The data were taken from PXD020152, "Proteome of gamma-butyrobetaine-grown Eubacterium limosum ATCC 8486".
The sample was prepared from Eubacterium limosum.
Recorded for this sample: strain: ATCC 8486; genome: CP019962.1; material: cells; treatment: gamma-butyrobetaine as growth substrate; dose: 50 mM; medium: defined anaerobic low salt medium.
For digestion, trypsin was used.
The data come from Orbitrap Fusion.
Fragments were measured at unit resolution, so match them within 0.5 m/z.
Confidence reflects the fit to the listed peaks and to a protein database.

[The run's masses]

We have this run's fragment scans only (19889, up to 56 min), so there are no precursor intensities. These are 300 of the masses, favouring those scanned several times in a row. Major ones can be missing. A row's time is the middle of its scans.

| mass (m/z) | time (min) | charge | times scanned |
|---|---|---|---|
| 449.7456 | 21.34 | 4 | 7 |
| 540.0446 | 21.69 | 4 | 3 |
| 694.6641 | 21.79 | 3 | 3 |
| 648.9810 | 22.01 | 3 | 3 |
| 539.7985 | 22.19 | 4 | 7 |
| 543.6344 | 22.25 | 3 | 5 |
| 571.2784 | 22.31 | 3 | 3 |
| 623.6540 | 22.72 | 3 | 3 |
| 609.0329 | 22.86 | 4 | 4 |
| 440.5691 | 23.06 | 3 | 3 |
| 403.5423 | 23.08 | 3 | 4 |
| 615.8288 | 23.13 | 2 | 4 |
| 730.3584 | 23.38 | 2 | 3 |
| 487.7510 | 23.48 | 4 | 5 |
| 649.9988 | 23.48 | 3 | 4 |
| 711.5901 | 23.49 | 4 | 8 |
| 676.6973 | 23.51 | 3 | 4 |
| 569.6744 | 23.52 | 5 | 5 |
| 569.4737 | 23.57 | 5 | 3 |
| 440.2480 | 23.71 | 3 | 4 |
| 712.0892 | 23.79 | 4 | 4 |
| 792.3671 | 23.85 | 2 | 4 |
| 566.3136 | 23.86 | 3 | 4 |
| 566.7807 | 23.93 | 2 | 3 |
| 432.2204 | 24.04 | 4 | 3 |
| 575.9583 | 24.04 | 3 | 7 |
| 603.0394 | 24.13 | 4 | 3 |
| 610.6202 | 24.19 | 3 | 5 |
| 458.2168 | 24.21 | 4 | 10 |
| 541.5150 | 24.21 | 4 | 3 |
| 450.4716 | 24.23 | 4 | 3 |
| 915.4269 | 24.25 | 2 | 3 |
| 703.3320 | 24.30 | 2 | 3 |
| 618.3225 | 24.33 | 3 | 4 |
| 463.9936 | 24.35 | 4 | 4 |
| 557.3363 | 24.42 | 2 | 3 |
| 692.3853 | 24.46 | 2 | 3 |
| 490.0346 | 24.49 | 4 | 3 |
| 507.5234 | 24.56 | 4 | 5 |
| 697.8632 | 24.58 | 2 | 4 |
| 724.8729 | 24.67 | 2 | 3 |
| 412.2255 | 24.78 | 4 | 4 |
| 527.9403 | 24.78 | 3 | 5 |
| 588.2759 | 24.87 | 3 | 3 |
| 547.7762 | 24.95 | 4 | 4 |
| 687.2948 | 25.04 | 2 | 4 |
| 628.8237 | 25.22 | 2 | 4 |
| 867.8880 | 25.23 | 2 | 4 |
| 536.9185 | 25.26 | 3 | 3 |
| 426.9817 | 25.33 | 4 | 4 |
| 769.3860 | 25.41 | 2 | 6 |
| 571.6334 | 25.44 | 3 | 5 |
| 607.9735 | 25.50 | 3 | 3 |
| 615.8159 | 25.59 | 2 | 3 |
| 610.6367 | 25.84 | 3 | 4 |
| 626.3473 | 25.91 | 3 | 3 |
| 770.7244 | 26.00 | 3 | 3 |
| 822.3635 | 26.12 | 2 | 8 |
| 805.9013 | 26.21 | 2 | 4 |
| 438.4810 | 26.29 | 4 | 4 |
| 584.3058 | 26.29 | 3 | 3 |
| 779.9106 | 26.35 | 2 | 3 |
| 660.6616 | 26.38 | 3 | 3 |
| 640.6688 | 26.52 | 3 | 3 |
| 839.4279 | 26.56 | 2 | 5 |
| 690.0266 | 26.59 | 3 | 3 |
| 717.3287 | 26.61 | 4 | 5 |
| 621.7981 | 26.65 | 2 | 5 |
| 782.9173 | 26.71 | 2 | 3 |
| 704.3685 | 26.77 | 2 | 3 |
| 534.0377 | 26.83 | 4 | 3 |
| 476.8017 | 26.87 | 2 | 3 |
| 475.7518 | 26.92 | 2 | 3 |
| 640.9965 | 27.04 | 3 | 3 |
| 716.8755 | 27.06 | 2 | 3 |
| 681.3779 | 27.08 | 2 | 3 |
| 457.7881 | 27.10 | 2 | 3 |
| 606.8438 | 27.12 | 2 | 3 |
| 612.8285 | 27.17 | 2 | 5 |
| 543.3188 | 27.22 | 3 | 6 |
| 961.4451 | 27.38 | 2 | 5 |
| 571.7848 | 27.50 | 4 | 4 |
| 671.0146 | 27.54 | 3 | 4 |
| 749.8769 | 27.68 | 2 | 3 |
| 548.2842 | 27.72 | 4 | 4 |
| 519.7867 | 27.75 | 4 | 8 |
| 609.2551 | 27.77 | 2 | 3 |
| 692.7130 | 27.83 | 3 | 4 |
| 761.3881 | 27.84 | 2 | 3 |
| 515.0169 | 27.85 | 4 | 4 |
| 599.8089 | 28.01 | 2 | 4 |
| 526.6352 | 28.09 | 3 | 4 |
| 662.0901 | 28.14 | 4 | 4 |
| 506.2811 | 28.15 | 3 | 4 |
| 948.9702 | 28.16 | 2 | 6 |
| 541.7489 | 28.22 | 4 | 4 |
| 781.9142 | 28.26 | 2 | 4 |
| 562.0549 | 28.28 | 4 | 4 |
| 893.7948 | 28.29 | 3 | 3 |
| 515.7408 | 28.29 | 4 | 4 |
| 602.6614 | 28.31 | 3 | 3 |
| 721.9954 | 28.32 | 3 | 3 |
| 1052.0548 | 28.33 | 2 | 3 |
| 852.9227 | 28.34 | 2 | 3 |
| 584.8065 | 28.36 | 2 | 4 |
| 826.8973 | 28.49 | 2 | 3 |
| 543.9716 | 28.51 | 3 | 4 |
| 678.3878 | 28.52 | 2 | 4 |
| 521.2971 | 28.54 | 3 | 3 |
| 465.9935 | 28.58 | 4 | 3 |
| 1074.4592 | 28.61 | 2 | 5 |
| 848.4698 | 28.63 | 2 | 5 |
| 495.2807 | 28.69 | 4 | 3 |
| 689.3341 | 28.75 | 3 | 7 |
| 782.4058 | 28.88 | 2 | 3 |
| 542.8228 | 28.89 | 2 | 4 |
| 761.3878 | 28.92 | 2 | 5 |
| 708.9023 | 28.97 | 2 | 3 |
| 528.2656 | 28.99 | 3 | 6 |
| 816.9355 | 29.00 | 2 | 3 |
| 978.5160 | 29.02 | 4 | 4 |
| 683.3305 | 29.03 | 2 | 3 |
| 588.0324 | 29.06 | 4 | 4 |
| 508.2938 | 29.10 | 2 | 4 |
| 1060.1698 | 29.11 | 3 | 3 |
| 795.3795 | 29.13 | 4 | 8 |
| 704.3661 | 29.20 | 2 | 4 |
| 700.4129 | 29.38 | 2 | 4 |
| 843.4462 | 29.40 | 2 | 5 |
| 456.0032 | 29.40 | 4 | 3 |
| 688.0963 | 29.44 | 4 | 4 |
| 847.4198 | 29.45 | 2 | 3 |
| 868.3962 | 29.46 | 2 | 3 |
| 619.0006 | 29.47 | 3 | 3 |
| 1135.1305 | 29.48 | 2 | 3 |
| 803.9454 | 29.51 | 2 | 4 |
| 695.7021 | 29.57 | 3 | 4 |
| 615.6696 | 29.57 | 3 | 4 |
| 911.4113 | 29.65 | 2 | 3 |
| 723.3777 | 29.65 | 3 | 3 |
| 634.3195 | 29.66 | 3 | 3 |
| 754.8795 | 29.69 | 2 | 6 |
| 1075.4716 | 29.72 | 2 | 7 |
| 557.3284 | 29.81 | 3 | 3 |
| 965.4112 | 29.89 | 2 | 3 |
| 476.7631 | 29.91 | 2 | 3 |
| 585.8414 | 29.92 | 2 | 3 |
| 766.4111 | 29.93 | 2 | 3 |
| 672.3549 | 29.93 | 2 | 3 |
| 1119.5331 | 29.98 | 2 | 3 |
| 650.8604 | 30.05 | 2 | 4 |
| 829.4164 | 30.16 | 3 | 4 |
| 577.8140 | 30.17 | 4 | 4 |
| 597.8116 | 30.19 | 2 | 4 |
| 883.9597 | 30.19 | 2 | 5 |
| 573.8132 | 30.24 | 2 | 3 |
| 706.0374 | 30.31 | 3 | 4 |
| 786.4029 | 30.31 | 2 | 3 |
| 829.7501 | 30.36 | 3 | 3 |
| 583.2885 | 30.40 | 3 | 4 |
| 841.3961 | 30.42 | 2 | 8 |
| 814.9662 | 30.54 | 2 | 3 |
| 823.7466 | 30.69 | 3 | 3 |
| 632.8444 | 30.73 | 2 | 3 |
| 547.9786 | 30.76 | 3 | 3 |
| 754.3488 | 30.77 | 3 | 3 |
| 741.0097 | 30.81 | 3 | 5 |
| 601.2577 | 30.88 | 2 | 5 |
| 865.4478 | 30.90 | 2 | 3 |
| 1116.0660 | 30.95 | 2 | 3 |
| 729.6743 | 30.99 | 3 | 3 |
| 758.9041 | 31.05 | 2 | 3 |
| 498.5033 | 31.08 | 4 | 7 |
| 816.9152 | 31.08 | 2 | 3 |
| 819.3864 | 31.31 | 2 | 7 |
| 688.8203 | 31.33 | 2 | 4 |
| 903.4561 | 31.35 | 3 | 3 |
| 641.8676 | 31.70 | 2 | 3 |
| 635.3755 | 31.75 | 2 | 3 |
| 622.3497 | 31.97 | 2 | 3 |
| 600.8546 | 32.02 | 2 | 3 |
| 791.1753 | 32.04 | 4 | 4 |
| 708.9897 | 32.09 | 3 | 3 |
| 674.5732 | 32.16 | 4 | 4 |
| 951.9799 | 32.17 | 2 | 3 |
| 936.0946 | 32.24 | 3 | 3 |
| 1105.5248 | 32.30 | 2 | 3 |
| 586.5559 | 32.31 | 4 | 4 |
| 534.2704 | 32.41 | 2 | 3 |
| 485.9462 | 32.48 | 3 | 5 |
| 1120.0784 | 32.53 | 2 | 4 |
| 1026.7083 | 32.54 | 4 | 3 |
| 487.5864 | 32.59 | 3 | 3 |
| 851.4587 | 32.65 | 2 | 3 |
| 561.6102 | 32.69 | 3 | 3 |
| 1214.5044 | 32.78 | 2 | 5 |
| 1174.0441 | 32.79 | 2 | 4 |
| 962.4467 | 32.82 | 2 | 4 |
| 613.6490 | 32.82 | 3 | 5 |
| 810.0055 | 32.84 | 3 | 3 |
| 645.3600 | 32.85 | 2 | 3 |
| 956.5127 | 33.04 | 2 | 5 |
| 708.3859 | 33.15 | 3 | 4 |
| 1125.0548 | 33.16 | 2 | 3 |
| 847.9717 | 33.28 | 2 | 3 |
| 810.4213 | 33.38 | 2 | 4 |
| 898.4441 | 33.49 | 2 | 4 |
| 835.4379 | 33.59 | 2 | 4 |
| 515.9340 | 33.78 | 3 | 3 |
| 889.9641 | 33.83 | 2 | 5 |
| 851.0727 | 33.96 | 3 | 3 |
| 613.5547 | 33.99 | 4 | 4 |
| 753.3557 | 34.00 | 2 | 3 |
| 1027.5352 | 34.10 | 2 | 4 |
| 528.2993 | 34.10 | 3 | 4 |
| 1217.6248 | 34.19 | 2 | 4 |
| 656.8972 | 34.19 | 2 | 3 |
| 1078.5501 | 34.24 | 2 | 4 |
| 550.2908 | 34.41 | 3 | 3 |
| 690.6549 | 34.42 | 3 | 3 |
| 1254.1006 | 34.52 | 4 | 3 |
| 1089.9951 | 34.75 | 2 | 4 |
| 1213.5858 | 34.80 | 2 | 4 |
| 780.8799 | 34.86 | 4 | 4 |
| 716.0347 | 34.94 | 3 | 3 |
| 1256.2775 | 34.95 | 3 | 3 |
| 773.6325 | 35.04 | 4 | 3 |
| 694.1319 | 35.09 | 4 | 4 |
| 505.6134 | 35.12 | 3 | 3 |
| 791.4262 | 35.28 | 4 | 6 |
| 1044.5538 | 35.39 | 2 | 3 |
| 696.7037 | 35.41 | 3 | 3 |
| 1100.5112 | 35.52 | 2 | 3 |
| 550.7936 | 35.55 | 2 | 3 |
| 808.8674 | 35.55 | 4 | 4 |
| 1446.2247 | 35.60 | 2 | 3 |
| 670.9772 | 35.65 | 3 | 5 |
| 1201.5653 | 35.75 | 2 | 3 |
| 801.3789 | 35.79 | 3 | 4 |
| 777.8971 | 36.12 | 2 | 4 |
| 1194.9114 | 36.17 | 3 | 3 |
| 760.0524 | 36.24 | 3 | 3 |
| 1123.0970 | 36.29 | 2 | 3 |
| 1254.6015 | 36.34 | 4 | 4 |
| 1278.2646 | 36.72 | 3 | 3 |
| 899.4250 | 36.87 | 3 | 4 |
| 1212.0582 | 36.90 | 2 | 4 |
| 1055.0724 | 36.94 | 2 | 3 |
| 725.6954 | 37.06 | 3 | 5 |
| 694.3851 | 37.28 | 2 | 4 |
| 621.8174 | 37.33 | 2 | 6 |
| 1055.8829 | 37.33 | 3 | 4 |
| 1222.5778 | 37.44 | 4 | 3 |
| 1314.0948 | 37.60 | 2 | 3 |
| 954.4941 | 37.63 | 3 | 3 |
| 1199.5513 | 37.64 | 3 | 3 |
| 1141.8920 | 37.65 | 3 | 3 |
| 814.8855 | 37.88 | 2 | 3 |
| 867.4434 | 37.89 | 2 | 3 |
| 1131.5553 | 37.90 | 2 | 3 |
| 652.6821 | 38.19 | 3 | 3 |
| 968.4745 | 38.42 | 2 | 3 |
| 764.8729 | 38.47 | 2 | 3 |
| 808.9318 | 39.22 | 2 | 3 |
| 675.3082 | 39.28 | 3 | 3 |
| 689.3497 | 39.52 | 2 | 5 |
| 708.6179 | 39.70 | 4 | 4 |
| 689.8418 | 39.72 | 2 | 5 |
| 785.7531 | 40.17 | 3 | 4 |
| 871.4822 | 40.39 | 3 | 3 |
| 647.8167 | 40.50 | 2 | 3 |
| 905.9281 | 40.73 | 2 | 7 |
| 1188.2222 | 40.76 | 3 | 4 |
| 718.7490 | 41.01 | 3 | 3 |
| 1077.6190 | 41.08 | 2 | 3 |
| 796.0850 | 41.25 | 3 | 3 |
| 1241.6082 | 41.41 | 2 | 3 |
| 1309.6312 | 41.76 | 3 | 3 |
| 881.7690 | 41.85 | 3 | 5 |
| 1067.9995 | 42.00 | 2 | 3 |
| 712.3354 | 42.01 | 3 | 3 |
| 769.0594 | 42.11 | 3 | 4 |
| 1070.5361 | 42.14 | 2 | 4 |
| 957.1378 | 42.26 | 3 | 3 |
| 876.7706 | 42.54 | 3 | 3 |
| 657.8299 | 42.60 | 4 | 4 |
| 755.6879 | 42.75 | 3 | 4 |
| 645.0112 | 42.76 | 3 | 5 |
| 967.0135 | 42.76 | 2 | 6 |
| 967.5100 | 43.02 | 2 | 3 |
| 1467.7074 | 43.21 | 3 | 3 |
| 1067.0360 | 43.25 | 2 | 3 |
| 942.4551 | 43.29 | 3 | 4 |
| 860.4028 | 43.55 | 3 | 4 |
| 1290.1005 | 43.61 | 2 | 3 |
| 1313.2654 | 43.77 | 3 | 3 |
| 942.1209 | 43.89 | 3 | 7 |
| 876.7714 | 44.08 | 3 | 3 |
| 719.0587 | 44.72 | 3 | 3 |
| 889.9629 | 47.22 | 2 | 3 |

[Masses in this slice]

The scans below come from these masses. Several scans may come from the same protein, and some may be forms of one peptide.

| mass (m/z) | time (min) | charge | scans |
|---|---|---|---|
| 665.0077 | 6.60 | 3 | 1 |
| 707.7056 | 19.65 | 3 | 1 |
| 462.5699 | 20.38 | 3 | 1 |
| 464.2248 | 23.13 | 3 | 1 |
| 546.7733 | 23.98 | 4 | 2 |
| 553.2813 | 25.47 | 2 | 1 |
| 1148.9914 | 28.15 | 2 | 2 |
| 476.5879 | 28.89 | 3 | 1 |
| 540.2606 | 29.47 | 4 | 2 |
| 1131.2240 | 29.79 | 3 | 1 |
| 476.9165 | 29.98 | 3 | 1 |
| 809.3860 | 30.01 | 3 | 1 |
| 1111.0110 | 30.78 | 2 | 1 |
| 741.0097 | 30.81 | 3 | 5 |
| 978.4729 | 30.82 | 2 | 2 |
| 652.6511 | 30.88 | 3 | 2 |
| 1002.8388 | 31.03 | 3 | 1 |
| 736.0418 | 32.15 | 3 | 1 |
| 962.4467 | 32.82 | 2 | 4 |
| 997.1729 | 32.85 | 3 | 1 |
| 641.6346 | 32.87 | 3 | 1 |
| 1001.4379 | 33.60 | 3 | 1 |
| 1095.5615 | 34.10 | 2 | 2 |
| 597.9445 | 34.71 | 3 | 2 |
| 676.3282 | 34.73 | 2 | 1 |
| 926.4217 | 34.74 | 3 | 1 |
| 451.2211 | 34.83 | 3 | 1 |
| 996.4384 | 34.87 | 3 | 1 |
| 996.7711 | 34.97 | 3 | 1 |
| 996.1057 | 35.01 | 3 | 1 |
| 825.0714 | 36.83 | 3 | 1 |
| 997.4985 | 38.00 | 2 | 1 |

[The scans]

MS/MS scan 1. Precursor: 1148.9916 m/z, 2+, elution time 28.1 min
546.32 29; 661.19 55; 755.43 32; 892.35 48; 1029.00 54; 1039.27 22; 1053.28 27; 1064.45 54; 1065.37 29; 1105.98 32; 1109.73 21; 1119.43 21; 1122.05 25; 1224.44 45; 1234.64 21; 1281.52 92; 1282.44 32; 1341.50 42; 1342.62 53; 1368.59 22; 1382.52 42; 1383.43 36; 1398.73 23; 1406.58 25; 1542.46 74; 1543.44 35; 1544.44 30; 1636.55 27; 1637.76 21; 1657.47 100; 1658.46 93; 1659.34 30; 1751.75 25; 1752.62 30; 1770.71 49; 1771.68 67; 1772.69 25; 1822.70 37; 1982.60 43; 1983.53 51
Sequence: IQVSVLDC[Carbamidomethyl]TGC[Carbamidomethyl]GN[Deamidated]C[Carbamidomethyl]ADAC[Carbamidomethyl]PAK, high, 98%
Fragment annotation: 546.32 y5, 661.19 y6, 755.43 b7, 892.35 y8, 1064.45 y10, 1065.37 y10 M+1, 1224.44 y11, 1281.52 y12, 1282.44 y12 M+1, 1382.52 y13, 1383.43 y13 M+1, 1542.46 y14, 1543.44 y14 M+1, 1636.55 b15, 1657.47 y15, 1658.46 y15 M+1, 1751.75 b16, 1752.62 y16-H2O, 1770.71 y16, 1822.70 b17, 1982.60 b18, 1983.53 b18 M+1

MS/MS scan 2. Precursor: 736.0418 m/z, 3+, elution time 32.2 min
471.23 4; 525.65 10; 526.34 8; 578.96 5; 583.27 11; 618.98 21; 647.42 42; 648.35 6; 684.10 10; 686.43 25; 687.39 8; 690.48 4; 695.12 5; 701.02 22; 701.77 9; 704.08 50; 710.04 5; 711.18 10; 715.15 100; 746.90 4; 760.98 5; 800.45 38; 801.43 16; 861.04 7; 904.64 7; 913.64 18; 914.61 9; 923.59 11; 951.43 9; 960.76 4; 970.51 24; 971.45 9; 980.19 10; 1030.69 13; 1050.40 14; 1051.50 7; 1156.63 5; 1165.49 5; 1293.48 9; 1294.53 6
Sequence: IVNM[Oxidation]NYEAVDAGINPDILTK, fairly high, 90%
Fragment annotation: 578.96 y11²⁺, 583.27 b10²⁺, 618.98 b11²⁺, 647.42 b12²⁺, 686.43 y6, 687.39 y6 M+1, 704.08 b13²⁺, 760.98 b14²⁺, 800.45 y7, 801.43 y7 M+1, 913.64 y8, 914.61 y8 M+1, 923.59 b17²⁺, 951.43 b8, 970.51 y9, 971.45 y9 M+1, 980.19 b18²⁺, 1030.69 b19²⁺, 1050.40 b9, 1051.50 b9 M+1, 1156.63 y11, 1165.49 b10, 1293.48 b12, 1294.53 b12 M+1

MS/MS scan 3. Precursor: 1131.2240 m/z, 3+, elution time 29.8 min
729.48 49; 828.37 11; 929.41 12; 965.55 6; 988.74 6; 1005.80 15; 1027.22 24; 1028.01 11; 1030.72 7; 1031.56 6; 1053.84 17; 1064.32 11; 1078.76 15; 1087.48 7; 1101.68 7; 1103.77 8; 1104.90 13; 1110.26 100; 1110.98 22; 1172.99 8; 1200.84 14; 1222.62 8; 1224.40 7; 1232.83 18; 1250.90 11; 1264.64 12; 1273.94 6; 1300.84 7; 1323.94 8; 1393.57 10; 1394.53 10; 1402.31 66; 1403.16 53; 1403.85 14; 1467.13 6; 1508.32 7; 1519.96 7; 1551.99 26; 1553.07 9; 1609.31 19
Sequence: ALEM[Oxidation]KPLETQENQVANWEYATTVPVKDDR, fairly high, 90%
Fragment annotation: 729.48 y6, 828.37 y7, 929.41 y8, 1030.72 y9, 1053.84 y18²⁺, 1232.83 y21²⁺, 1264.64 y11, 1393.57 y12, 1394.53 y12 M+1, 1402.31 y24²⁺, 1551.99 b27²⁺, 1609.31 b28²⁺

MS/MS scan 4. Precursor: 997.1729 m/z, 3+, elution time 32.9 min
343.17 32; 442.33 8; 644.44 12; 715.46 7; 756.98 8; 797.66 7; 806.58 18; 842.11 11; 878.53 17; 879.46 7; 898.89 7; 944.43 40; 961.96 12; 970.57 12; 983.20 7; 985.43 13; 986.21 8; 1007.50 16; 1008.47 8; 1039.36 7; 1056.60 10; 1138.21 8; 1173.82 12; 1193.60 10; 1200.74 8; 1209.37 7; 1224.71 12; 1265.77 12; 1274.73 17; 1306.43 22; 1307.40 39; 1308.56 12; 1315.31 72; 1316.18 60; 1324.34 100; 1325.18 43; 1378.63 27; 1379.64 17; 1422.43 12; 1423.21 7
Sequence: ALEMKPLETQENQVANWEYATTVPVK, high, 99%
Fragment annotation: 343.17 y3, 442.33 y4, 644.44 y6, 715.46 y7, 756.98 b13²⁺, 806.58 b14²⁺, 842.11 b15²⁺, 878.53 y8, 879.46 y8 M+1, 898.89 b16²⁺, 985.43 a9, 1007.50 y9, 1008.47 y9 M+1, 1039.36 y18²⁺, 1056.60 b18²⁺, 1138.21 b19²⁺, 1173.82 b20²⁺, 1193.60 y10, 1209.37 y21²⁺, 1265.77 b22-H2O²⁺, 1274.73 b22²⁺, 1315.31 b23-H2O²⁺, 1324.34 b23²⁺, 1378.63 y12, 1379.64 y12 M+1, 1422.43 b25²⁺

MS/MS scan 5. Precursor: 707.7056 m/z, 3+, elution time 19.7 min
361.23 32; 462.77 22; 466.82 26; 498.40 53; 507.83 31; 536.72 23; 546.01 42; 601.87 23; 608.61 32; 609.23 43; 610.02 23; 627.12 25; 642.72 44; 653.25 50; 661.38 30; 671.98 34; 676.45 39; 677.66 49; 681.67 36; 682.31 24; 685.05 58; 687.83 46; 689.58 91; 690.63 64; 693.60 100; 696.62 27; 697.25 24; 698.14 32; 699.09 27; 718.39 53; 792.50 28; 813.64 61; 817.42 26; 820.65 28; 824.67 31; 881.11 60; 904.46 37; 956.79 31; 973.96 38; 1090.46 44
Sequence: KGGTFLLNTVWSVDELGER, fairly high, 90%
Fragment annotation: 361.23 y3, 466.82 b9²⁺, 536.72 y9-H2O²⁺, 546.01 y9²⁺, 609.23 b11²⁺, 653.25 b12²⁺, 718.39 y6, 817.42 y7, 824.67 b15²⁺, 881.11 b16²⁺, 904.46 y8, 973.96 b18²⁺, 1090.46 y9

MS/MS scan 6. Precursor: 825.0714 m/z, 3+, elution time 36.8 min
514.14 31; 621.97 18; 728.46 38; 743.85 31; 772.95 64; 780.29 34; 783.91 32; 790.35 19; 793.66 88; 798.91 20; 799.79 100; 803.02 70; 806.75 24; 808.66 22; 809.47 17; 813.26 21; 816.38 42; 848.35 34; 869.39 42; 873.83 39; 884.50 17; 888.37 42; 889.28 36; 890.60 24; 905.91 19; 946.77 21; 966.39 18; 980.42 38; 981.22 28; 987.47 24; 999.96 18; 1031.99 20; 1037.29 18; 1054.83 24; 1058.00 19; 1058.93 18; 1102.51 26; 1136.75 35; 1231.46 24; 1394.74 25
Sequence: TKEPGALGDPLYQ[Deamidated]DVC[Carbamidomethyl]TIFYGK, high, 98%
Fragment annotation: 514.14 y4, 621.97 b12²⁺, 728.46 y6, 743.85 b14²⁺, 793.66 b15²⁺, 803.02 y13²⁺, 869.39 b9, 873.83 b16²⁺, 888.37 y7, 966.39 b10, 980.42 b18²⁺, 987.47 y8, 1058.00 y19²⁺, 1102.51 y9, 1231.46 y10, 1394.74 y11

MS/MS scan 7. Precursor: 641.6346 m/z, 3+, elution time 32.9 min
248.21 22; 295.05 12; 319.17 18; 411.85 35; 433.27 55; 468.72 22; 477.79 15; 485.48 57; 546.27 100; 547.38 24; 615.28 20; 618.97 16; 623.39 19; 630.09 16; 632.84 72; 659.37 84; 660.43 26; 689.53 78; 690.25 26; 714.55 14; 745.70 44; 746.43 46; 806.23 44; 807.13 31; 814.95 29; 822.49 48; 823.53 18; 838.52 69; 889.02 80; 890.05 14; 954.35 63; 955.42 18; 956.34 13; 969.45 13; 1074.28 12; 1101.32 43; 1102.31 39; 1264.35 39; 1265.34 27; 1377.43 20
Sequence: YMAENDTEFYIINATK, high, 99%
Fragment annotation: 248.21 y2, 295.05 b2, 319.17 y3, 411.85 y7²⁺, 433.27 y4, 468.72 b8-H2O²⁺, 477.79 b8²⁺, 485.48 y8²⁺, 546.27 y5, 547.38 y5 M+1, 632.84 b10²⁺, 659.37 y6, 660.43 y6 M+1, 689.53 b11²⁺, 745.70 b12²⁺, 814.95 y14²⁺, 822.49 y7, 823.53 y7 M+1, 838.52 b14²⁺, 889.02 b15²⁺, 954.35 b8, 955.42 b8 M+1, 969.45 y8, 1101.32 b9, 1264.35 b10, 1265.34 b10 M+1, 1377.43 b11

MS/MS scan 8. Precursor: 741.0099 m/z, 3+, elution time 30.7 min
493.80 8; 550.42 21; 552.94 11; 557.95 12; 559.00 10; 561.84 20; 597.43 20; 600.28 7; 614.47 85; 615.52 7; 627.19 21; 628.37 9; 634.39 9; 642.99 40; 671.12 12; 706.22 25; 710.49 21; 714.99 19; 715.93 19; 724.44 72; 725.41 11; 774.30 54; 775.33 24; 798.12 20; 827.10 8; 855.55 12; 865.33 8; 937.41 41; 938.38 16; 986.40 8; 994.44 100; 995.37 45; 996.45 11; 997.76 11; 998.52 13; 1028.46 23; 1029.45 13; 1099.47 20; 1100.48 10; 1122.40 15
Sequence: IIGDHTDLYAQGYFDYDSK, high, 99%
Fragment annotation: 550.42 b10²⁺, 561.84 y9²⁺, 597.43 y10²⁺, 614.47 b11²⁺, 627.19 y5, 628.37 y5 M+1, 642.99 b12²⁺, 724.44 b13²⁺, 774.30 y6, 775.33 y6 M+1, 798.12 b14²⁺, 855.55 b15²⁺, 865.33 b8, 937.41 y7, 938.38 y7 M+1, 994.44 y8 or b17²⁺, 997.76 y17²⁺, 1028.46 b9, 1029.45 b9 M+1, 1099.47 b10, 1100.48 b10 M+1, 1122.40 y9

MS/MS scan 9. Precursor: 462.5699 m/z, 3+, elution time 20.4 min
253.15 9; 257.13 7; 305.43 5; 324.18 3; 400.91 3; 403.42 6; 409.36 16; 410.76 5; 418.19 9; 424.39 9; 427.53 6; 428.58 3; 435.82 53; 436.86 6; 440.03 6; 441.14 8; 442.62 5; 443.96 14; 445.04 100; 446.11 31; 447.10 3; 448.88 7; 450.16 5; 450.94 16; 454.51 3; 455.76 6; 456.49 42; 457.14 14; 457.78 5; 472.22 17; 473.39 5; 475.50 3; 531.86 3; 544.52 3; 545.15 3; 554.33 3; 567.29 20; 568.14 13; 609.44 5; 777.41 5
Sequence: DHALNPEHPVTR, high, 99%
Fragment annotation: 253.15 b2, 324.18 b3, 418.19 y7²⁺, 424.39 y11³⁺, 456.49 parent-H2O³⁺, 457.78 b8²⁺, 472.22 y4, 473.39 y4 M+1, 531.86 y9²⁺, 567.29 y10²⁺, 609.44 y5, 777.41 b7

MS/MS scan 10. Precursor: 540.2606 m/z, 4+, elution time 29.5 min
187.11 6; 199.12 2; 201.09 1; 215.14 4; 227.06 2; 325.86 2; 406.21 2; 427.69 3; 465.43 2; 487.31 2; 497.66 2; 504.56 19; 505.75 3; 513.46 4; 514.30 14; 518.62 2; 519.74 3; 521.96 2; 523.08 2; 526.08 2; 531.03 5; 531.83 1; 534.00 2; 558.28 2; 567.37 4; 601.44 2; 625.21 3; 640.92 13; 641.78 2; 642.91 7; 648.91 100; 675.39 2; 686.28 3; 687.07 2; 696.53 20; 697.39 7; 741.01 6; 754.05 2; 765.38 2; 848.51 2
Sequence: TLAAHALSIFGDHGDVM[Oxidation]AC[Carbamidomethyl]R, high, 99%
Fragment annotation: 187.11 a2, 215.14 b2, 504.56 b10-H2O²⁺, 513.46 b10²⁺, 567.37 y10²⁺, 640.92 y11²⁺, 648.91 y18³⁺, 696.53 b14²⁺, 741.01 y13²⁺

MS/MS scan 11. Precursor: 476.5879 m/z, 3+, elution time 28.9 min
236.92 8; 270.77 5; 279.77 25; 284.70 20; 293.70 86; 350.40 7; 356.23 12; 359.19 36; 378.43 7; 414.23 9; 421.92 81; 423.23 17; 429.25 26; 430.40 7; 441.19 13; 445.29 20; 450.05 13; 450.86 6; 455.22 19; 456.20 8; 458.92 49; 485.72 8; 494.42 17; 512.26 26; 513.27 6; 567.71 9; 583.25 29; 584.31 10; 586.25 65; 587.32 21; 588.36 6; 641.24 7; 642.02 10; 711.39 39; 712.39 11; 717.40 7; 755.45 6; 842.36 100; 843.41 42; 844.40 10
Sequence: RTNTIMQAAFFK, high, 99%
Fragment annotation: 293.70 b5²⁺, 356.23 y6²⁺, 359.19 b6²⁺, 414.23 b7-H2O²⁺, 421.92 y7²⁺, 423.23 b7²⁺ or y3-H2O, 441.19 y3, 455.22 b4-H2O, 458.92 b8²⁺, 494.42 b9²⁺, 512.26 y4, 513.27 y4 M+1, 567.71 b10²⁺, 583.25 y5, 584.31 y5 M+1, 586.25 b5, 587.32 b5 M+1, 641.24 b11²⁺, 711.39 y6, 712.39 y6 M+1, 717.40 b6, 842.36 y7, 843.41 y7 M+1

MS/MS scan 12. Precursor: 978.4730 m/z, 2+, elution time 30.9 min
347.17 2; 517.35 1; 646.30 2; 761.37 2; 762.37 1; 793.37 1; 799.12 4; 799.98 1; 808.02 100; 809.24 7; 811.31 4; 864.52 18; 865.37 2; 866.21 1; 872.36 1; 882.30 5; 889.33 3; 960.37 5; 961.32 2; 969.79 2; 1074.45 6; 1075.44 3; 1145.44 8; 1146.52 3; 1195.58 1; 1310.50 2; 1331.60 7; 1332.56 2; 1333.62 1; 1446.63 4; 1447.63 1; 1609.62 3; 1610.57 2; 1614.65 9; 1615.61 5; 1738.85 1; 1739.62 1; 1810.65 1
Sequence: VEIPADWANAQDEAVEAK, high, 99%
Fragment annotation: 347.17 y3, 646.30 y6, 761.37 y7, 762.37 y7 M+1, 793.37 b7-H2O, 808.02 y15²⁺, 811.31 b7, 864.52 y16²⁺, 872.36 y8-NH3, 882.30 b8, 889.33 y8, 960.37 y9, 961.32 y9 M+1, 1074.45 y10, 1075.44 y10 M+1, 1145.44 y11, 1146.52 y11 M+1, 1195.58 b11, 1310.50 b12, 1331.60 y12, 1332.56 y12 M+1, 1446.63 y13, 1447.63 y13 M+1, 1609.62 b15, 1610.57 b15 M+1, 1614.65 y15, 1615.61 y15 M+1

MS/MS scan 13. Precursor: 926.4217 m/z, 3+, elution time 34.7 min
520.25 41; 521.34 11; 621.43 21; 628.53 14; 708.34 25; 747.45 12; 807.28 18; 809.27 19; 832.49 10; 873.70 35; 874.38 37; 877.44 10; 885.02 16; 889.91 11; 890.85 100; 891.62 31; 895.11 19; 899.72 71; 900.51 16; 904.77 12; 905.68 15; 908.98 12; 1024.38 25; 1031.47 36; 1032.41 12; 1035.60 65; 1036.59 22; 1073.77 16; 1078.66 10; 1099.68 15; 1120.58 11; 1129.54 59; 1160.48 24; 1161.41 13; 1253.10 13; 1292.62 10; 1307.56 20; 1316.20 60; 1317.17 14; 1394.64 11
Sequence: GSQFC[Carbamidomethyl]QPLLEFSGAC[Carbamidomethyl]AGC[Carbamidomethyl]GETPYIK, high, 99%
Fragment annotation: 520.25 y4, 521.34 y4 M+1, 621.43 y5, 708.34 b6, 807.28 y7, 809.27 y15²⁺, 873.70 y16²⁺, 877.44 b16²⁺, 1024.38 y9, 1031.47 b9, 1032.41 b9 M+1, 1035.60 y19²⁺, 1099.68 y20²⁺, 1120.58 b21-H2O²⁺, 1129.54 b21²⁺, 1160.48 b10, 1161.41 b10 M+1, 1253.10 y22²⁺, 1307.56 b11, 1316.20 b24²⁺, 1394.64 b12

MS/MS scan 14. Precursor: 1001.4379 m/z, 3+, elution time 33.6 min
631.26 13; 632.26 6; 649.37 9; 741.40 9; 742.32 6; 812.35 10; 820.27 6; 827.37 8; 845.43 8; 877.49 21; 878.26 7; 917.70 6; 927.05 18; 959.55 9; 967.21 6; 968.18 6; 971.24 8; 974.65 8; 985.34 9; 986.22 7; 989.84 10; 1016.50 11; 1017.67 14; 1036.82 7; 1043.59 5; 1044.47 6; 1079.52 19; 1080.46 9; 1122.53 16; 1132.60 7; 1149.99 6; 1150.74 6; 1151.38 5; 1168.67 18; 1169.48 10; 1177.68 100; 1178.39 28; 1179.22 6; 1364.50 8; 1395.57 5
Sequence: FEGN[Deamidated]SIPVSAFVDNEDGTYM[Oxidation]AGSSAYEK, medium, 80%; else none of these, very low, 20%
Fragment annotation: 631.26 b6-H2O, 649.37 b6, 741.40 y7, 812.35 y8, 827.37 b8-H2O, 845.43 b8, 877.49 y16²⁺, 927.05 y17²⁺, 959.55 y9, 1079.52 y20²⁺, 1122.53 y10, 1132.60 b11-H2O, 1150.74 b11, 1168.67 y22-H2O²⁺, 1177.68 y22²⁺, 1395.57 y13

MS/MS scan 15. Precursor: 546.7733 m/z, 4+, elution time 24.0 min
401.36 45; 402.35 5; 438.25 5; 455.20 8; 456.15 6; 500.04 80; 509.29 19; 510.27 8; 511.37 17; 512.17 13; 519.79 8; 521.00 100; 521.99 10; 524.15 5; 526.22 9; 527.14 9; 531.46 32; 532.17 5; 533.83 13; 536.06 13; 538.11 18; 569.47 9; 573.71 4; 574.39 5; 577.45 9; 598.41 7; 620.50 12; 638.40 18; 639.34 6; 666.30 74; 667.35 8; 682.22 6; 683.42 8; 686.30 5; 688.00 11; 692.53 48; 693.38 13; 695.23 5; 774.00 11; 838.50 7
Sequence: TSHEVQKVEVMDYEAYKK, high, 99%
Fragment annotation: 401.36 y6²⁺, 438.25 y3, 455.20 b4, 509.29 y4, 510.27 y4 M+1, 519.79 b9²⁺, 569.47 b10²⁺, 573.71 y9²⁺, 620.50 y15³⁺ or y5-H2O, 638.40 y5 or y10²⁺, 666.30 y16³⁺, 682.22 b6, 683.42 b12-H2O²⁺, 688.00 y11²⁺, 692.53 b12²⁺, 774.00 b13²⁺, 838.50 b14²⁺

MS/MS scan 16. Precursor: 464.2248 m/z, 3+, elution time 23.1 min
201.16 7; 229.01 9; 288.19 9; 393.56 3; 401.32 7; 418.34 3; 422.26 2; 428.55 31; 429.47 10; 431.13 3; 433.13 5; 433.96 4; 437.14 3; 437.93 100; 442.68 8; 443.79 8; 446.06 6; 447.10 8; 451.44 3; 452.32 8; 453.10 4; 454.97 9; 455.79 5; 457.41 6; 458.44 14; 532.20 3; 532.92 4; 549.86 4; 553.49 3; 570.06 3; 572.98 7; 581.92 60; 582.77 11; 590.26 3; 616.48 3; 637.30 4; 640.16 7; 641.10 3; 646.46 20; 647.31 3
Sequence: VEVM[Oxidation]DYEAYKK, high, 99%
Fragment annotation: 201.16 a2, 229.01 b2, 401.32 y6²⁺, 437.93 y3, 458.44 parent-H2O³⁺, 532.20 y8²⁺, 581.92 y9²⁺, 590.26 b5, 646.46 y10²⁺

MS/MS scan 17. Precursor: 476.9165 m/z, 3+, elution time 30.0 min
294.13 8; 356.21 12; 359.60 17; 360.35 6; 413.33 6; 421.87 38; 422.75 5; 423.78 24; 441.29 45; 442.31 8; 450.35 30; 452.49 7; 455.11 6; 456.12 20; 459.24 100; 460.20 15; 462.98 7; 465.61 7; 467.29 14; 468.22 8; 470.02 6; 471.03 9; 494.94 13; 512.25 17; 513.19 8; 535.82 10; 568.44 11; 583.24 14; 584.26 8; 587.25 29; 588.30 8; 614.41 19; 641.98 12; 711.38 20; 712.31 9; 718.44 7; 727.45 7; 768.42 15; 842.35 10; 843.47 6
Relative to scan 11, the neutral mass is about 0.99 Da heavier. The peaks in common include scan 11's b8²⁺, y3, y4, y5, y6, y6²⁺, y7 and y7²⁺.
Sequence: RTN[Deamidated]TIMQAAFFK, fairly high, 90%
Fragment annotation: 294.13 y2, 356.21 y6²⁺, 359.60 b6²⁺, 421.87 y7²⁺, 423.78 b7²⁺, 441.29 y3, 442.31 y3 M+1, 450.35 b8-H2O²⁺, 456.12 b4-H2O, 459.24 b8²⁺, 471.03 parent-H2O³⁺, 494.94 b9²⁺, 512.25 y4, 513.19 y4 M+1, 568.44 b10²⁺, 583.24 y5, 587.25 b5, 588.30 b5 M+1, 641.98 b11²⁺, 711.38 y6, 712.31 y6 M+1, 718.44 b6, 842.35 y7, 843.47 y7 M+1

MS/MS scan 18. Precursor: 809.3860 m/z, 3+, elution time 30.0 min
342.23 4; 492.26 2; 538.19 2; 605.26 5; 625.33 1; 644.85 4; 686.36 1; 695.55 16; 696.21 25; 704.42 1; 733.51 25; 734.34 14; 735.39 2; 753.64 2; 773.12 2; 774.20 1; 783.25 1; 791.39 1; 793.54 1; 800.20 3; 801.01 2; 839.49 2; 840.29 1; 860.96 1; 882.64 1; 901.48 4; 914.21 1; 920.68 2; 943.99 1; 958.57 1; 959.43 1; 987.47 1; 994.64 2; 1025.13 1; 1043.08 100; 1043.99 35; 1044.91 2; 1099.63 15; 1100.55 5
Sequence: VEIPADWAN[Deamidated]AQDEAVEAKDEPK, very low, 35%; else VEIPADWANAQ[Deamidated]DEAVEAKDEPK, very low, 15%; else none of these, low, 50%
Fragment annotation under the best match: 342.23 b3, 492.26 b5-H2O, 733.51 y20³⁺, 773.12 y14²⁺, 901.48 y16²⁺, 994.64 y18²⁺, 1043.08 y19²⁺, 1099.63 y20²⁺

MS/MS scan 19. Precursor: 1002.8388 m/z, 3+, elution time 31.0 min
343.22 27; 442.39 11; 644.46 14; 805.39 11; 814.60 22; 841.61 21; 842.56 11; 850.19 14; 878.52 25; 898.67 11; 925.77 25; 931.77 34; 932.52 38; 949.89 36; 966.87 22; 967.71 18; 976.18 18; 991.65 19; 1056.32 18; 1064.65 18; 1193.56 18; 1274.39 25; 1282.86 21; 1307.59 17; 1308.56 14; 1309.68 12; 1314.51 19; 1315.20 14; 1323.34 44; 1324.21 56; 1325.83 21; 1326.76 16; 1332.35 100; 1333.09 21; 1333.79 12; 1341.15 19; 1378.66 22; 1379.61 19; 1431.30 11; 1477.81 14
Sequence: ALEM[Oxidation]KPLETQENQVANWEYATTVPVK via the M+1 peak, fairly high, 90%
Fragment annotation: 343.22 y3, 442.39 y4, 644.46 y6, 805.39 b14-H2O²⁺, 814.60 b14²⁺, 850.19 b15²⁺, 878.52 y8, 1064.65 b18²⁺, 1193.56 y10, 1282.86 b22²⁺, 1307.59 y11, 1308.56 y11 M+1, 1323.34 b23-H2O²⁺, 1332.35 b23²⁺, 1378.66 y12, 1379.61 y12 M+1, 1477.81 y13

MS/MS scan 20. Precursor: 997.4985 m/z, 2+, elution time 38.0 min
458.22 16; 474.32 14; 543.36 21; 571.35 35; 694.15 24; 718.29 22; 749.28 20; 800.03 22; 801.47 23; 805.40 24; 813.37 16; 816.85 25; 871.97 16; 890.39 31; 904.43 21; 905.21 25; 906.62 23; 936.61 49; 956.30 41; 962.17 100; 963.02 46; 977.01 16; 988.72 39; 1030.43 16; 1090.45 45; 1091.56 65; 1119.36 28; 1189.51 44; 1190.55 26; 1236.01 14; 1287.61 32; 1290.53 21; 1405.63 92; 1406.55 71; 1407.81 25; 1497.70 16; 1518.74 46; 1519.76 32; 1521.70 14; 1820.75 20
Sequence: GGTFLLN[Deamidated]TVWSVDELGER, high, 99%
Fragment annotation: 458.22 b5-H2O, 474.32 y4, 571.35 b6-H2O, 718.29 y6, 805.40 b8, 816.85 y14²⁺, 890.39 y15²⁺, 904.43 y8 or b9, 988.72 parent-H2O²⁺, 1090.45 y9, 1189.51 y10, 1190.55 y10 M+1, 1290.53 y11, 1405.63 y12, 1406.55 y12 M+1, 1518.74 y13, 1519.76 y13 M+1

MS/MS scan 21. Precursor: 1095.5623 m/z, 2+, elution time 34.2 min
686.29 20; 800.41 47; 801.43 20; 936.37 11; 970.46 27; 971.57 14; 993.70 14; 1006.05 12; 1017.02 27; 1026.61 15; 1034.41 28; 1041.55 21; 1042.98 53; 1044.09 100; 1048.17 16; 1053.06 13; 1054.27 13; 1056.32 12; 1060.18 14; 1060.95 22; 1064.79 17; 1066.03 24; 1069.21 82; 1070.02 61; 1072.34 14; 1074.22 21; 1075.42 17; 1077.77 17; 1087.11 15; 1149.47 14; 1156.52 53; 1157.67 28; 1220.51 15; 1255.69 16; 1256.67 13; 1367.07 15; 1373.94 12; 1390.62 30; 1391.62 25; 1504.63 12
Compared with scan 2, this peptide measures about 15.99 Da lighter. Shared peaks include scan 2's y6, y7, y9 and y11. Shifted by that mass: scan 2's b9 to 1034.41, b10 to 1149.47.
Sequence: IVNMNYEAVDAGINPDILTK, fairly high, 90%
Fragment annotation: 686.29 y6, 800.41 y7, 801.43 y7 M+1, 970.46 y9, 971.57 y9 M+1, 1034.41 b9, 1041.55 y10, 1149.47 b10, 1156.52 y11, 1157.67 y11 M+1, 1220.51 b11, 1255.69 y12, 1256.67 y12 M+1, 1390.62 b13, 1391.62 b13 M+1, 1504.63 b14

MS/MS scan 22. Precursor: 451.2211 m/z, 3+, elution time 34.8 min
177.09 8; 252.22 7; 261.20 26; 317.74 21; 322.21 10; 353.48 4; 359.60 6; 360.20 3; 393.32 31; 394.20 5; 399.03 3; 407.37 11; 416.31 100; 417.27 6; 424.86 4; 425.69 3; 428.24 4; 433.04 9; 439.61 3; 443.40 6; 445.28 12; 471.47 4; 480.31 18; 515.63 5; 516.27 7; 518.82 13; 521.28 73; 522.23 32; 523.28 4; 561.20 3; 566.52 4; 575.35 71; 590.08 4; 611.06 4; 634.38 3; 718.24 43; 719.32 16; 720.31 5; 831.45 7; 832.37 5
Sequence: MVDWDAIQAFR, high, 99%
Fragment annotation: 261.20 y4²⁺, 317.74 y5²⁺, 322.21 y2, 353.48 y6²⁺, 393.32 y3, 394.20 y3 M+1, 407.37 b7-H2O²⁺, 416.31 b7²⁺, 445.28 parent-H2O³⁺, 480.31 b8²⁺, 521.28 y4, 522.23 y4 M+1, 561.20 y9²⁺, 611.06 y10²⁺, 634.38 y5, 718.24 b6, 719.32 b6 M+1, 831.45 b7

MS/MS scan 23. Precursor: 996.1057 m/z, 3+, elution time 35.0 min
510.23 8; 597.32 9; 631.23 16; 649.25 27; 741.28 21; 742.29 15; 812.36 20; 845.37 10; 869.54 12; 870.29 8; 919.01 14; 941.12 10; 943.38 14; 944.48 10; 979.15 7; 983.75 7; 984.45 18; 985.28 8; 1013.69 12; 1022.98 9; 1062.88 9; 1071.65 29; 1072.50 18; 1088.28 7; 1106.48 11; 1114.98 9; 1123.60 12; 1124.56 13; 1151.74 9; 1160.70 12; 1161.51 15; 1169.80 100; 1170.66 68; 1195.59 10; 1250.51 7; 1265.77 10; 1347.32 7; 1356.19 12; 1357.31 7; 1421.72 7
Sequence: FEGN[Deamidated]SIPVSAFVDNEDGTYMAGSSAYEK, medium, 80%; else none of these, very low, 20%
Fragment annotation: 510.23 y4, 597.32 y5, 631.23 b6-H2O, 649.25 b6, 741.28 y7, 812.36 y8, 845.37 b8, 869.54 y16²⁺, 919.01 y17²⁺, 941.12 b18²⁺, 943.38 y9, 944.48 y9 M+1, 1062.88 y20-NH3²⁺ or y20-H2O²⁺, 1071.65 y20²⁺, 1106.48 y10, 1123.60 b21²⁺, 1160.70 y22-H2O²⁺, 1169.80 y22²⁺, 1195.59 b23²⁺, 1356.19 b26²⁺

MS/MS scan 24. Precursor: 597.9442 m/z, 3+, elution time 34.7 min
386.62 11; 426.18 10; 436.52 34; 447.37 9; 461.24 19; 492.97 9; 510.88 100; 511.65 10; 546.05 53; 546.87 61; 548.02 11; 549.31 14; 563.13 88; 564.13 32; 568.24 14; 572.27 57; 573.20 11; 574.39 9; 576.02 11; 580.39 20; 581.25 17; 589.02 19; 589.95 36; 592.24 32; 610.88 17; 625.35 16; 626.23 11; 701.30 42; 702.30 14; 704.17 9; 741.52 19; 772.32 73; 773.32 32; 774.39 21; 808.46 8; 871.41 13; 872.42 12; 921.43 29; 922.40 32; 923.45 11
Sequence: FYDAVPDIVAEYM[Oxidation]DK, high, 99%
Fragment annotation: 426.18 b3, 436.52 y7²⁺, 461.24 b8²⁺, 492.97 y8²⁺, 510.88 b9²⁺, 546.05 b10²⁺, 572.27 y4, 573.20 y4 M+1, 592.24 parent-H2O³⁺, 610.88 b11²⁺, 701.30 y5, 702.30 y5 M+1, 741.52 y13²⁺, 772.32 y6, 773.32 y6 M+1, 808.46 b7, 871.41 y7, 921.43 b8

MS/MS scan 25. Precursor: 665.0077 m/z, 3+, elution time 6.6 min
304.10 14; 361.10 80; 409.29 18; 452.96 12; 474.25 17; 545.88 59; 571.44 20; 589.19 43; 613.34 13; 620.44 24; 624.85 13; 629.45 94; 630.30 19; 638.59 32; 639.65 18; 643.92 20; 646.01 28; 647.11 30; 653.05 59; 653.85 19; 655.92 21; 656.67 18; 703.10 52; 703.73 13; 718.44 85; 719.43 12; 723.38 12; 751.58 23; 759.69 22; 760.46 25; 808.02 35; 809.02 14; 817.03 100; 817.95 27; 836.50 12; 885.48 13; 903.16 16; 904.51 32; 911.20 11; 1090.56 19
Compared with scan 20, this peptide measures about 0.98 Da lighter. Shared peaks include scan 20's y4, y6 and y9.
Sequence: GGTFLLNTVWSVDELGER, high, 99%
Fragment annotation: 304.10 y2, 361.10 y3, 409.29 y7²⁺, 474.25 y4, 545.88 y9²⁺, 589.19 b6 or b11²⁺, 629.45 b12-H2O²⁺, 638.59 b12²⁺, 646.01 y11²⁺, 703.10 y12²⁺, 718.44 y6, 719.43 y6 M+1, 759.69 y13²⁺, 760.46 b14²⁺, 808.02 b15-H2O²⁺, 817.03 b15²⁺, 836.50 b16-H2O²⁺, 885.48 b9-H2O, 904.51 y8, 1090.56 y9

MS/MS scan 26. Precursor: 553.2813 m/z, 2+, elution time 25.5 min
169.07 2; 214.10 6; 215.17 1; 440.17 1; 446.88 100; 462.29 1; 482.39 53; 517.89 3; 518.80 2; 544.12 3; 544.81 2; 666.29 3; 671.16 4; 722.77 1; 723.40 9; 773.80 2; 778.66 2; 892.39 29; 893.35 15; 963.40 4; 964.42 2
Sequence: AAAPEGFDSIK, high, 99%
Fragment annotation: 214.10 b3, 440.17 b5, 446.88 y8²⁺, 462.29 y4, 482.39 y9²⁺, 517.89 y10²⁺, 544.12 parent-H2O²⁺, 666.29 y6, 892.39 y8, 893.35 y8 M+1, 963.40 y9, 964.42 y9 M+1

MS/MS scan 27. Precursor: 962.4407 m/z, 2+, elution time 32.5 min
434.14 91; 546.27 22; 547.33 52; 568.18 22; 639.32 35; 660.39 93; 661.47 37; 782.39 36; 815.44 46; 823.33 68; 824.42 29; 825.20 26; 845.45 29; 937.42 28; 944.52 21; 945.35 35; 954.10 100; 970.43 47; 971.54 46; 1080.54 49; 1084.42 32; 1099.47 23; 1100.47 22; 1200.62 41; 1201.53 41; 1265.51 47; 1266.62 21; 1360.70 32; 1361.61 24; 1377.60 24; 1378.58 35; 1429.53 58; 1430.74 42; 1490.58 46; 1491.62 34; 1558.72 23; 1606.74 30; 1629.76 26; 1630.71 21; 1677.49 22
Sequence: YMAENDTEFYIIN[Deamidated]ATK, fairly high, 90%
Fragment annotation: 434.14 y4, 547.33 y5, 660.39 y6, 661.47 y6 M+1, 815.44 y14²⁺, 823.33 y7, 824.42 y7 M+1, 937.42 b8-NH3, 970.43 y8, 1099.47 y9, 1200.62 y10, 1377.60 b11, 1429.53 y12, 1490.58 b12, 1491.62 b12 M+1, 1558.72 y13, 1629.76 y14, 1630.71 y14 M+1

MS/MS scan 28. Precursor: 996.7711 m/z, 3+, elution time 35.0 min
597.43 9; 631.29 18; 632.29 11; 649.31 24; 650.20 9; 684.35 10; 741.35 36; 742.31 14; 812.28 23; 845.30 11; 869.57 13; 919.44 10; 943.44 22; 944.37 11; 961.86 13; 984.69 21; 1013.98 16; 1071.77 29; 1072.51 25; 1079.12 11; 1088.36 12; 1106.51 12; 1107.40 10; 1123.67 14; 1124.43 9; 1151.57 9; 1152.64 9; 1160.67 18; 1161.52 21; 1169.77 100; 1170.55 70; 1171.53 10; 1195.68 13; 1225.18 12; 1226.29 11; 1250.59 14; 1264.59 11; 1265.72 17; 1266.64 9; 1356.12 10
Sequence: FEGN[Deamidated]SIPVSAFVDNEDGTYMAGSSAYEK via the M+2 peak, medium, 65%; else FEGNSIPVSAFVDN[Deamidated]EDGTYMAGSSAYEK via the M+2 peak, very low, 20%
Fragment annotation under the best match: 597.43 y5, 631.29 b6-H2O, 649.31 b6, 650.20 b6 M+1, 684.35 y6, 741.35 y7, 742.31 y7 M+1, 812.28 y8 or y15²⁺, 845.30 b8, 869.57 y16²⁺, 943.44 y9, 944.37 y9 M+1, 1071.77 y20²⁺, 1079.12 b20-H2O²⁺, 1106.51 y10, 1107.40 y10 M+1, 1123.67 b21²⁺, 1160.67 y22-H2O²⁺, 1169.77 y22²⁺, 1195.68 b23²⁺, 1264.59 y12, 1265.72 b25-H2O²⁺

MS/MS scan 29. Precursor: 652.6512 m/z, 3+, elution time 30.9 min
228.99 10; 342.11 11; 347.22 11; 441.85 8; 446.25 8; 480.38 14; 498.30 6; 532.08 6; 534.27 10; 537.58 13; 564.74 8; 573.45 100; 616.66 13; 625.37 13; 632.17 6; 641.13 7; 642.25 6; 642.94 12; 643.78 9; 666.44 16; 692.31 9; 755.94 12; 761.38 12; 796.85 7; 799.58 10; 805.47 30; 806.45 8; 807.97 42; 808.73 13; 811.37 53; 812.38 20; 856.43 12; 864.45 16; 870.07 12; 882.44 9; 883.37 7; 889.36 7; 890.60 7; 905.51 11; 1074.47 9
The same neutral mass as scan 12, at another charge and at about the same time. The peaks in common include that scan's b7, b8, y3, y7, y8, y10 and y15²⁺.
Sequence: VEIPADWANAQDEAVEAK, high, 99%
Fragment annotation: 228.99 b2, 342.11 b3, 347.22 y3, 441.85 b8²⁺, 446.25 y4, 534.27 b10²⁺, 564.74 y11-NH3²⁺ or y11-H2O²⁺, 573.45 y11²⁺, 625.37 b6, 666.44 y12²⁺, 755.94 b14²⁺, 761.38 y7, 805.47 b15²⁺, 807.97 y15²⁺, 811.37 b7, 812.38 b7 M+1, 864.45 b8-H2O or y16²⁺, 870.07 b16²⁺, 882.44 b8, 889.36 y8, 905.51 b17²⁺, 1074.47 y10

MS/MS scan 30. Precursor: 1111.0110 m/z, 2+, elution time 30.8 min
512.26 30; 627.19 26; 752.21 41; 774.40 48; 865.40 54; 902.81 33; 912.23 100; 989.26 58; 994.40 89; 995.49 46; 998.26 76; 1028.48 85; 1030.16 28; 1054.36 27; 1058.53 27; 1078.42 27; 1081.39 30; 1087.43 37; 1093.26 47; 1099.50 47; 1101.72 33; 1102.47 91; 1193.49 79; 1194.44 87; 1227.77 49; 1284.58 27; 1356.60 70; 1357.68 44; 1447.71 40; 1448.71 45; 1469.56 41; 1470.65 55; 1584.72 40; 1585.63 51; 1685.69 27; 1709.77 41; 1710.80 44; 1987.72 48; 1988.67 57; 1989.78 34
Same neutral mass as scan 8, at another charge and at about the same time. Recurring here: that scan's b8, b9, b10, y5 and y6.
Sequence: IIGDHTDLYAQGYFDYDSK, high, 99%
Fragment annotation: 512.26 y4, 627.19 y5, 752.21 b7, 774.40 y6, 865.40 b8, 994.40 y8, 995.49 y8 M+1, 1028.48 b9, 1054.36 y18²⁺, 1081.39 b10-H2O, 1099.50 b10, 1102.47 parent-H2O²⁺, 1193.49 y10, 1284.58 b12, 1356.60 y11, 1357.68 y11 M+1, 1447.71 b13, 1448.71 b13 M+1, 1469.56 y12, 1584.72 y13, 1685.69 y14, 1709.77 b15, 1710.80 b15 M+1, 1987.72 b17, 1988.67 b17 M+1

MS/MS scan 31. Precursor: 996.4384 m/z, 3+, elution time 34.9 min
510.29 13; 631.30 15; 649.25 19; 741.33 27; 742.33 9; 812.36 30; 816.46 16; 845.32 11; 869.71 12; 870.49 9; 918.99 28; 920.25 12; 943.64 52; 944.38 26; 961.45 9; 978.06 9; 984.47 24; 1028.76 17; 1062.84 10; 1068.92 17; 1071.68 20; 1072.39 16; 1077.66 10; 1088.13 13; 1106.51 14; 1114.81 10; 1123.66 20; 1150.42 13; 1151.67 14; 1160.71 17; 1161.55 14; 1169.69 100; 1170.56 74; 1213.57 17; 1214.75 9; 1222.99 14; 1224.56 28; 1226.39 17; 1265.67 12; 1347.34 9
Sequence: FEGN[Deamidated]SIPVSAFVDNEDGTYMAGSSAYEK via the M+1 peak, fairly high, 90%
Fragment annotation: 510.29 y4, 631.30 b6-H2O, 649.25 b6, 741.33 y7, 742.33 y7 M+1, 812.36 y8, 845.32 b8, 869.71 y16²⁺, 918.99 y17²⁺, 943.64 y9, 1071.68 y20²⁺, 1088.13 b20²⁺, 1106.51 y10, 1123.66 b21²⁺, 1150.42 b11, 1169.69 y22²⁺, 1226.39 y23²⁺, 1265.67 b25-H2O²⁺

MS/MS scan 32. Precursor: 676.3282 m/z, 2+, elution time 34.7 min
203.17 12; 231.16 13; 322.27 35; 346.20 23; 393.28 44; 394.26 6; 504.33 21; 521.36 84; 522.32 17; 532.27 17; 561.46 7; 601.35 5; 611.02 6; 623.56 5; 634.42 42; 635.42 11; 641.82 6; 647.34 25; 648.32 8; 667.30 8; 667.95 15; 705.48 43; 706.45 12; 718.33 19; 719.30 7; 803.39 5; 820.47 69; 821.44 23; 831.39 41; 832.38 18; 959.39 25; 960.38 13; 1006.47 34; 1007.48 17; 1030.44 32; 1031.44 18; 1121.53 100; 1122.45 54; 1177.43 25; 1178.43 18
The same neutral mass as scan 22, at another charge and at about the same time. Recurring here: that scan's b6, b7, y2, y3, y4, y5, y9²⁺ and y10²⁺.
Sequence: MVDWDAIQAFR, high, 99%
Fragment annotation: 203.17 a2, 231.16 b2, 322.27 y2, 346.20 b3, 393.28 y3, 394.26 y3 M+1, 521.36 y4, 522.32 y4 M+1, 532.27 b4, 561.46 y9²⁺, 611.02 y10²⁺, 634.42 y5, 635.42 y5 M+1, 647.34 b5, 648.32 b5 M+1, 667.30 parent-H2O²⁺, 705.48 y6, 706.45 y6 M+1, 718.33 b6, 719.30 b6 M+1, 820.47 y7, 821.44 y7 M+1, 831.39 b7, 832.38 b7 M+1, 959.39 b8, 960.38 b8 M+1, 1006.47 y8, 1007.48 y8 M+1, 1030.44 b9, 1031.44 b9 M+1, 1121.53 y9, 1122.45 y9 M+1, 1177.43 b10, 1178.43 b10 M+1

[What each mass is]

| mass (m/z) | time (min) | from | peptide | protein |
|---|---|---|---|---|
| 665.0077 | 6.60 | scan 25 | GGTFLLNTVWSVDELGER | nifJ |
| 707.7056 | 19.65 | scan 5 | KGGTFLLNTVWSVDELGER | nifJ |
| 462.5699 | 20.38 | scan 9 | DHALNPEHPVTR | nifJ |
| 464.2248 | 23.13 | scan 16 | VEVM[Oxidation]DYEAYKK | nifJ |
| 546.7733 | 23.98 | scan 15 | TSHEVQKVEVMDYEAYKK | nifJ |
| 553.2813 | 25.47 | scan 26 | AAAPEGFDSIK | nifJ |
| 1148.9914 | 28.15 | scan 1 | IQVSVLDC[Carbamidomethyl]TGC[Carbamidomethyl]GN[Deamidated]C[Carbamidomethyl]ADAC[Carbamidomethyl]PAK | nifJ |
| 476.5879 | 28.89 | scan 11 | RTNTIMQAAFFK | nifJ |
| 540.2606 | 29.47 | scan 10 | TLAAHALSIFGDHGDVM[Oxidation]AC[Carbamidomethyl]R | nifJ |
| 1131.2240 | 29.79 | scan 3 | ALEM[Oxidation]KPLETQENQVANWEYATTVPVKDDR | nifJ |
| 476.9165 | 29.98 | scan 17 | RTN[Deamidated]TIMQAAFFK | nifJ |
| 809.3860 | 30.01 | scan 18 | VEIPADWAN[Deamidated]AQDEAVEAKDEPK (only a guess) | nifJ, if the peptide is right |
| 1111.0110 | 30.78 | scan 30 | IIGDHTDLYAQGYFDYDSK | nifJ |
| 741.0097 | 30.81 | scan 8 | IIGDHTDLYAQGYFDYDSK | nifJ |
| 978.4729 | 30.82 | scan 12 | VEIPADWANAQDEAVEAK | nifJ |
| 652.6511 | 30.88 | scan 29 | VEIPADWANAQDEAVEAK | nifJ |
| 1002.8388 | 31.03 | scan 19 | ALEM[Oxidation]KPLETQENQVANWEYATTVPVK via the M+1 peak | nifJ |
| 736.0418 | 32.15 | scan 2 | IVNM[Oxidation]NYEAVDAGINPDILTK | nifJ |
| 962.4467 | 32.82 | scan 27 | YMAENDTEFYIIN[Deamidated]ATK | nifJ |
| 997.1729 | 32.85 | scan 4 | ALEMKPLETQENQVANWEYATTVPVK | nifJ |
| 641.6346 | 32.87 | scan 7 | YMAENDTEFYIINATK | nifJ |
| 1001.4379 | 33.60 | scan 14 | FEGN[Deamidated]SIPVSAFVDNEDGTYM[Oxidation]AGSSAYEK (uncertain) | nifJ, if the peptide is right |
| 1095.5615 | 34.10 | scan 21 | IVNMNYEAVDAGINPDILTK | nifJ |
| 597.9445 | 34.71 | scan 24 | FYDAVPDIVAEYM[Oxidation]DK | nifJ |
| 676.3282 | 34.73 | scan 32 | MVDWDAIQAFR | nifJ |
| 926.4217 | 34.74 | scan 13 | GSQFC[Carbamidomethyl]QPLLEFSGAC[Carbamidomethyl]AGC[Carbamidomethyl]GETPYIK | nifJ |
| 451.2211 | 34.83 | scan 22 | MVDWDAIQAFR | nifJ |
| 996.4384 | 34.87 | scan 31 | FEGN[Deamidated]SIPVSAFVDNEDGTYMAGSSAYEK via the M+1 peak | nifJ |
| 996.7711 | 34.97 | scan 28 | FEGN[Deamidated]SIPVSAFVDNEDGTYMAGSSAYEK via the M+2 peak (uncertain) | nifJ |
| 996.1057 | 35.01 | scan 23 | FEGN[Deamidated]SIPVSAFVDNEDGTYMAGSSAYEK (uncertain) | nifJ, if the peptide is right |
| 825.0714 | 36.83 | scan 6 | TKEPGALGDPLYQ[Deamidated]DVC[Carbamidomethyl]TIFYGK | nifJ |
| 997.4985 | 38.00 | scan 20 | GGTFLLN[Deamidated]TVWSVDELGER | nifJ |

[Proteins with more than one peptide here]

- Scans 1, 2, 3, 4, 5, 6, 7, 8, 9, 10, 11, 12, 13, 15, 16, 17, 19, 20, 21, 22, 24, 25, 26, 27, 28, 29, 30, 31 and 32: 20 peptides of Pyruvate:ferredoxin oxidoreductase (nifJ, A0AAC9W427). These scans cover residues 115-134, 176-216, 235-249, 330-351, 439-457, 505-523, 531-546, 556-567, 596-633, 649-676, 717-727, 740-760, 763-791 and 799-823 of its 1178 residues. Scans 14, 18 and 23 may belong here too.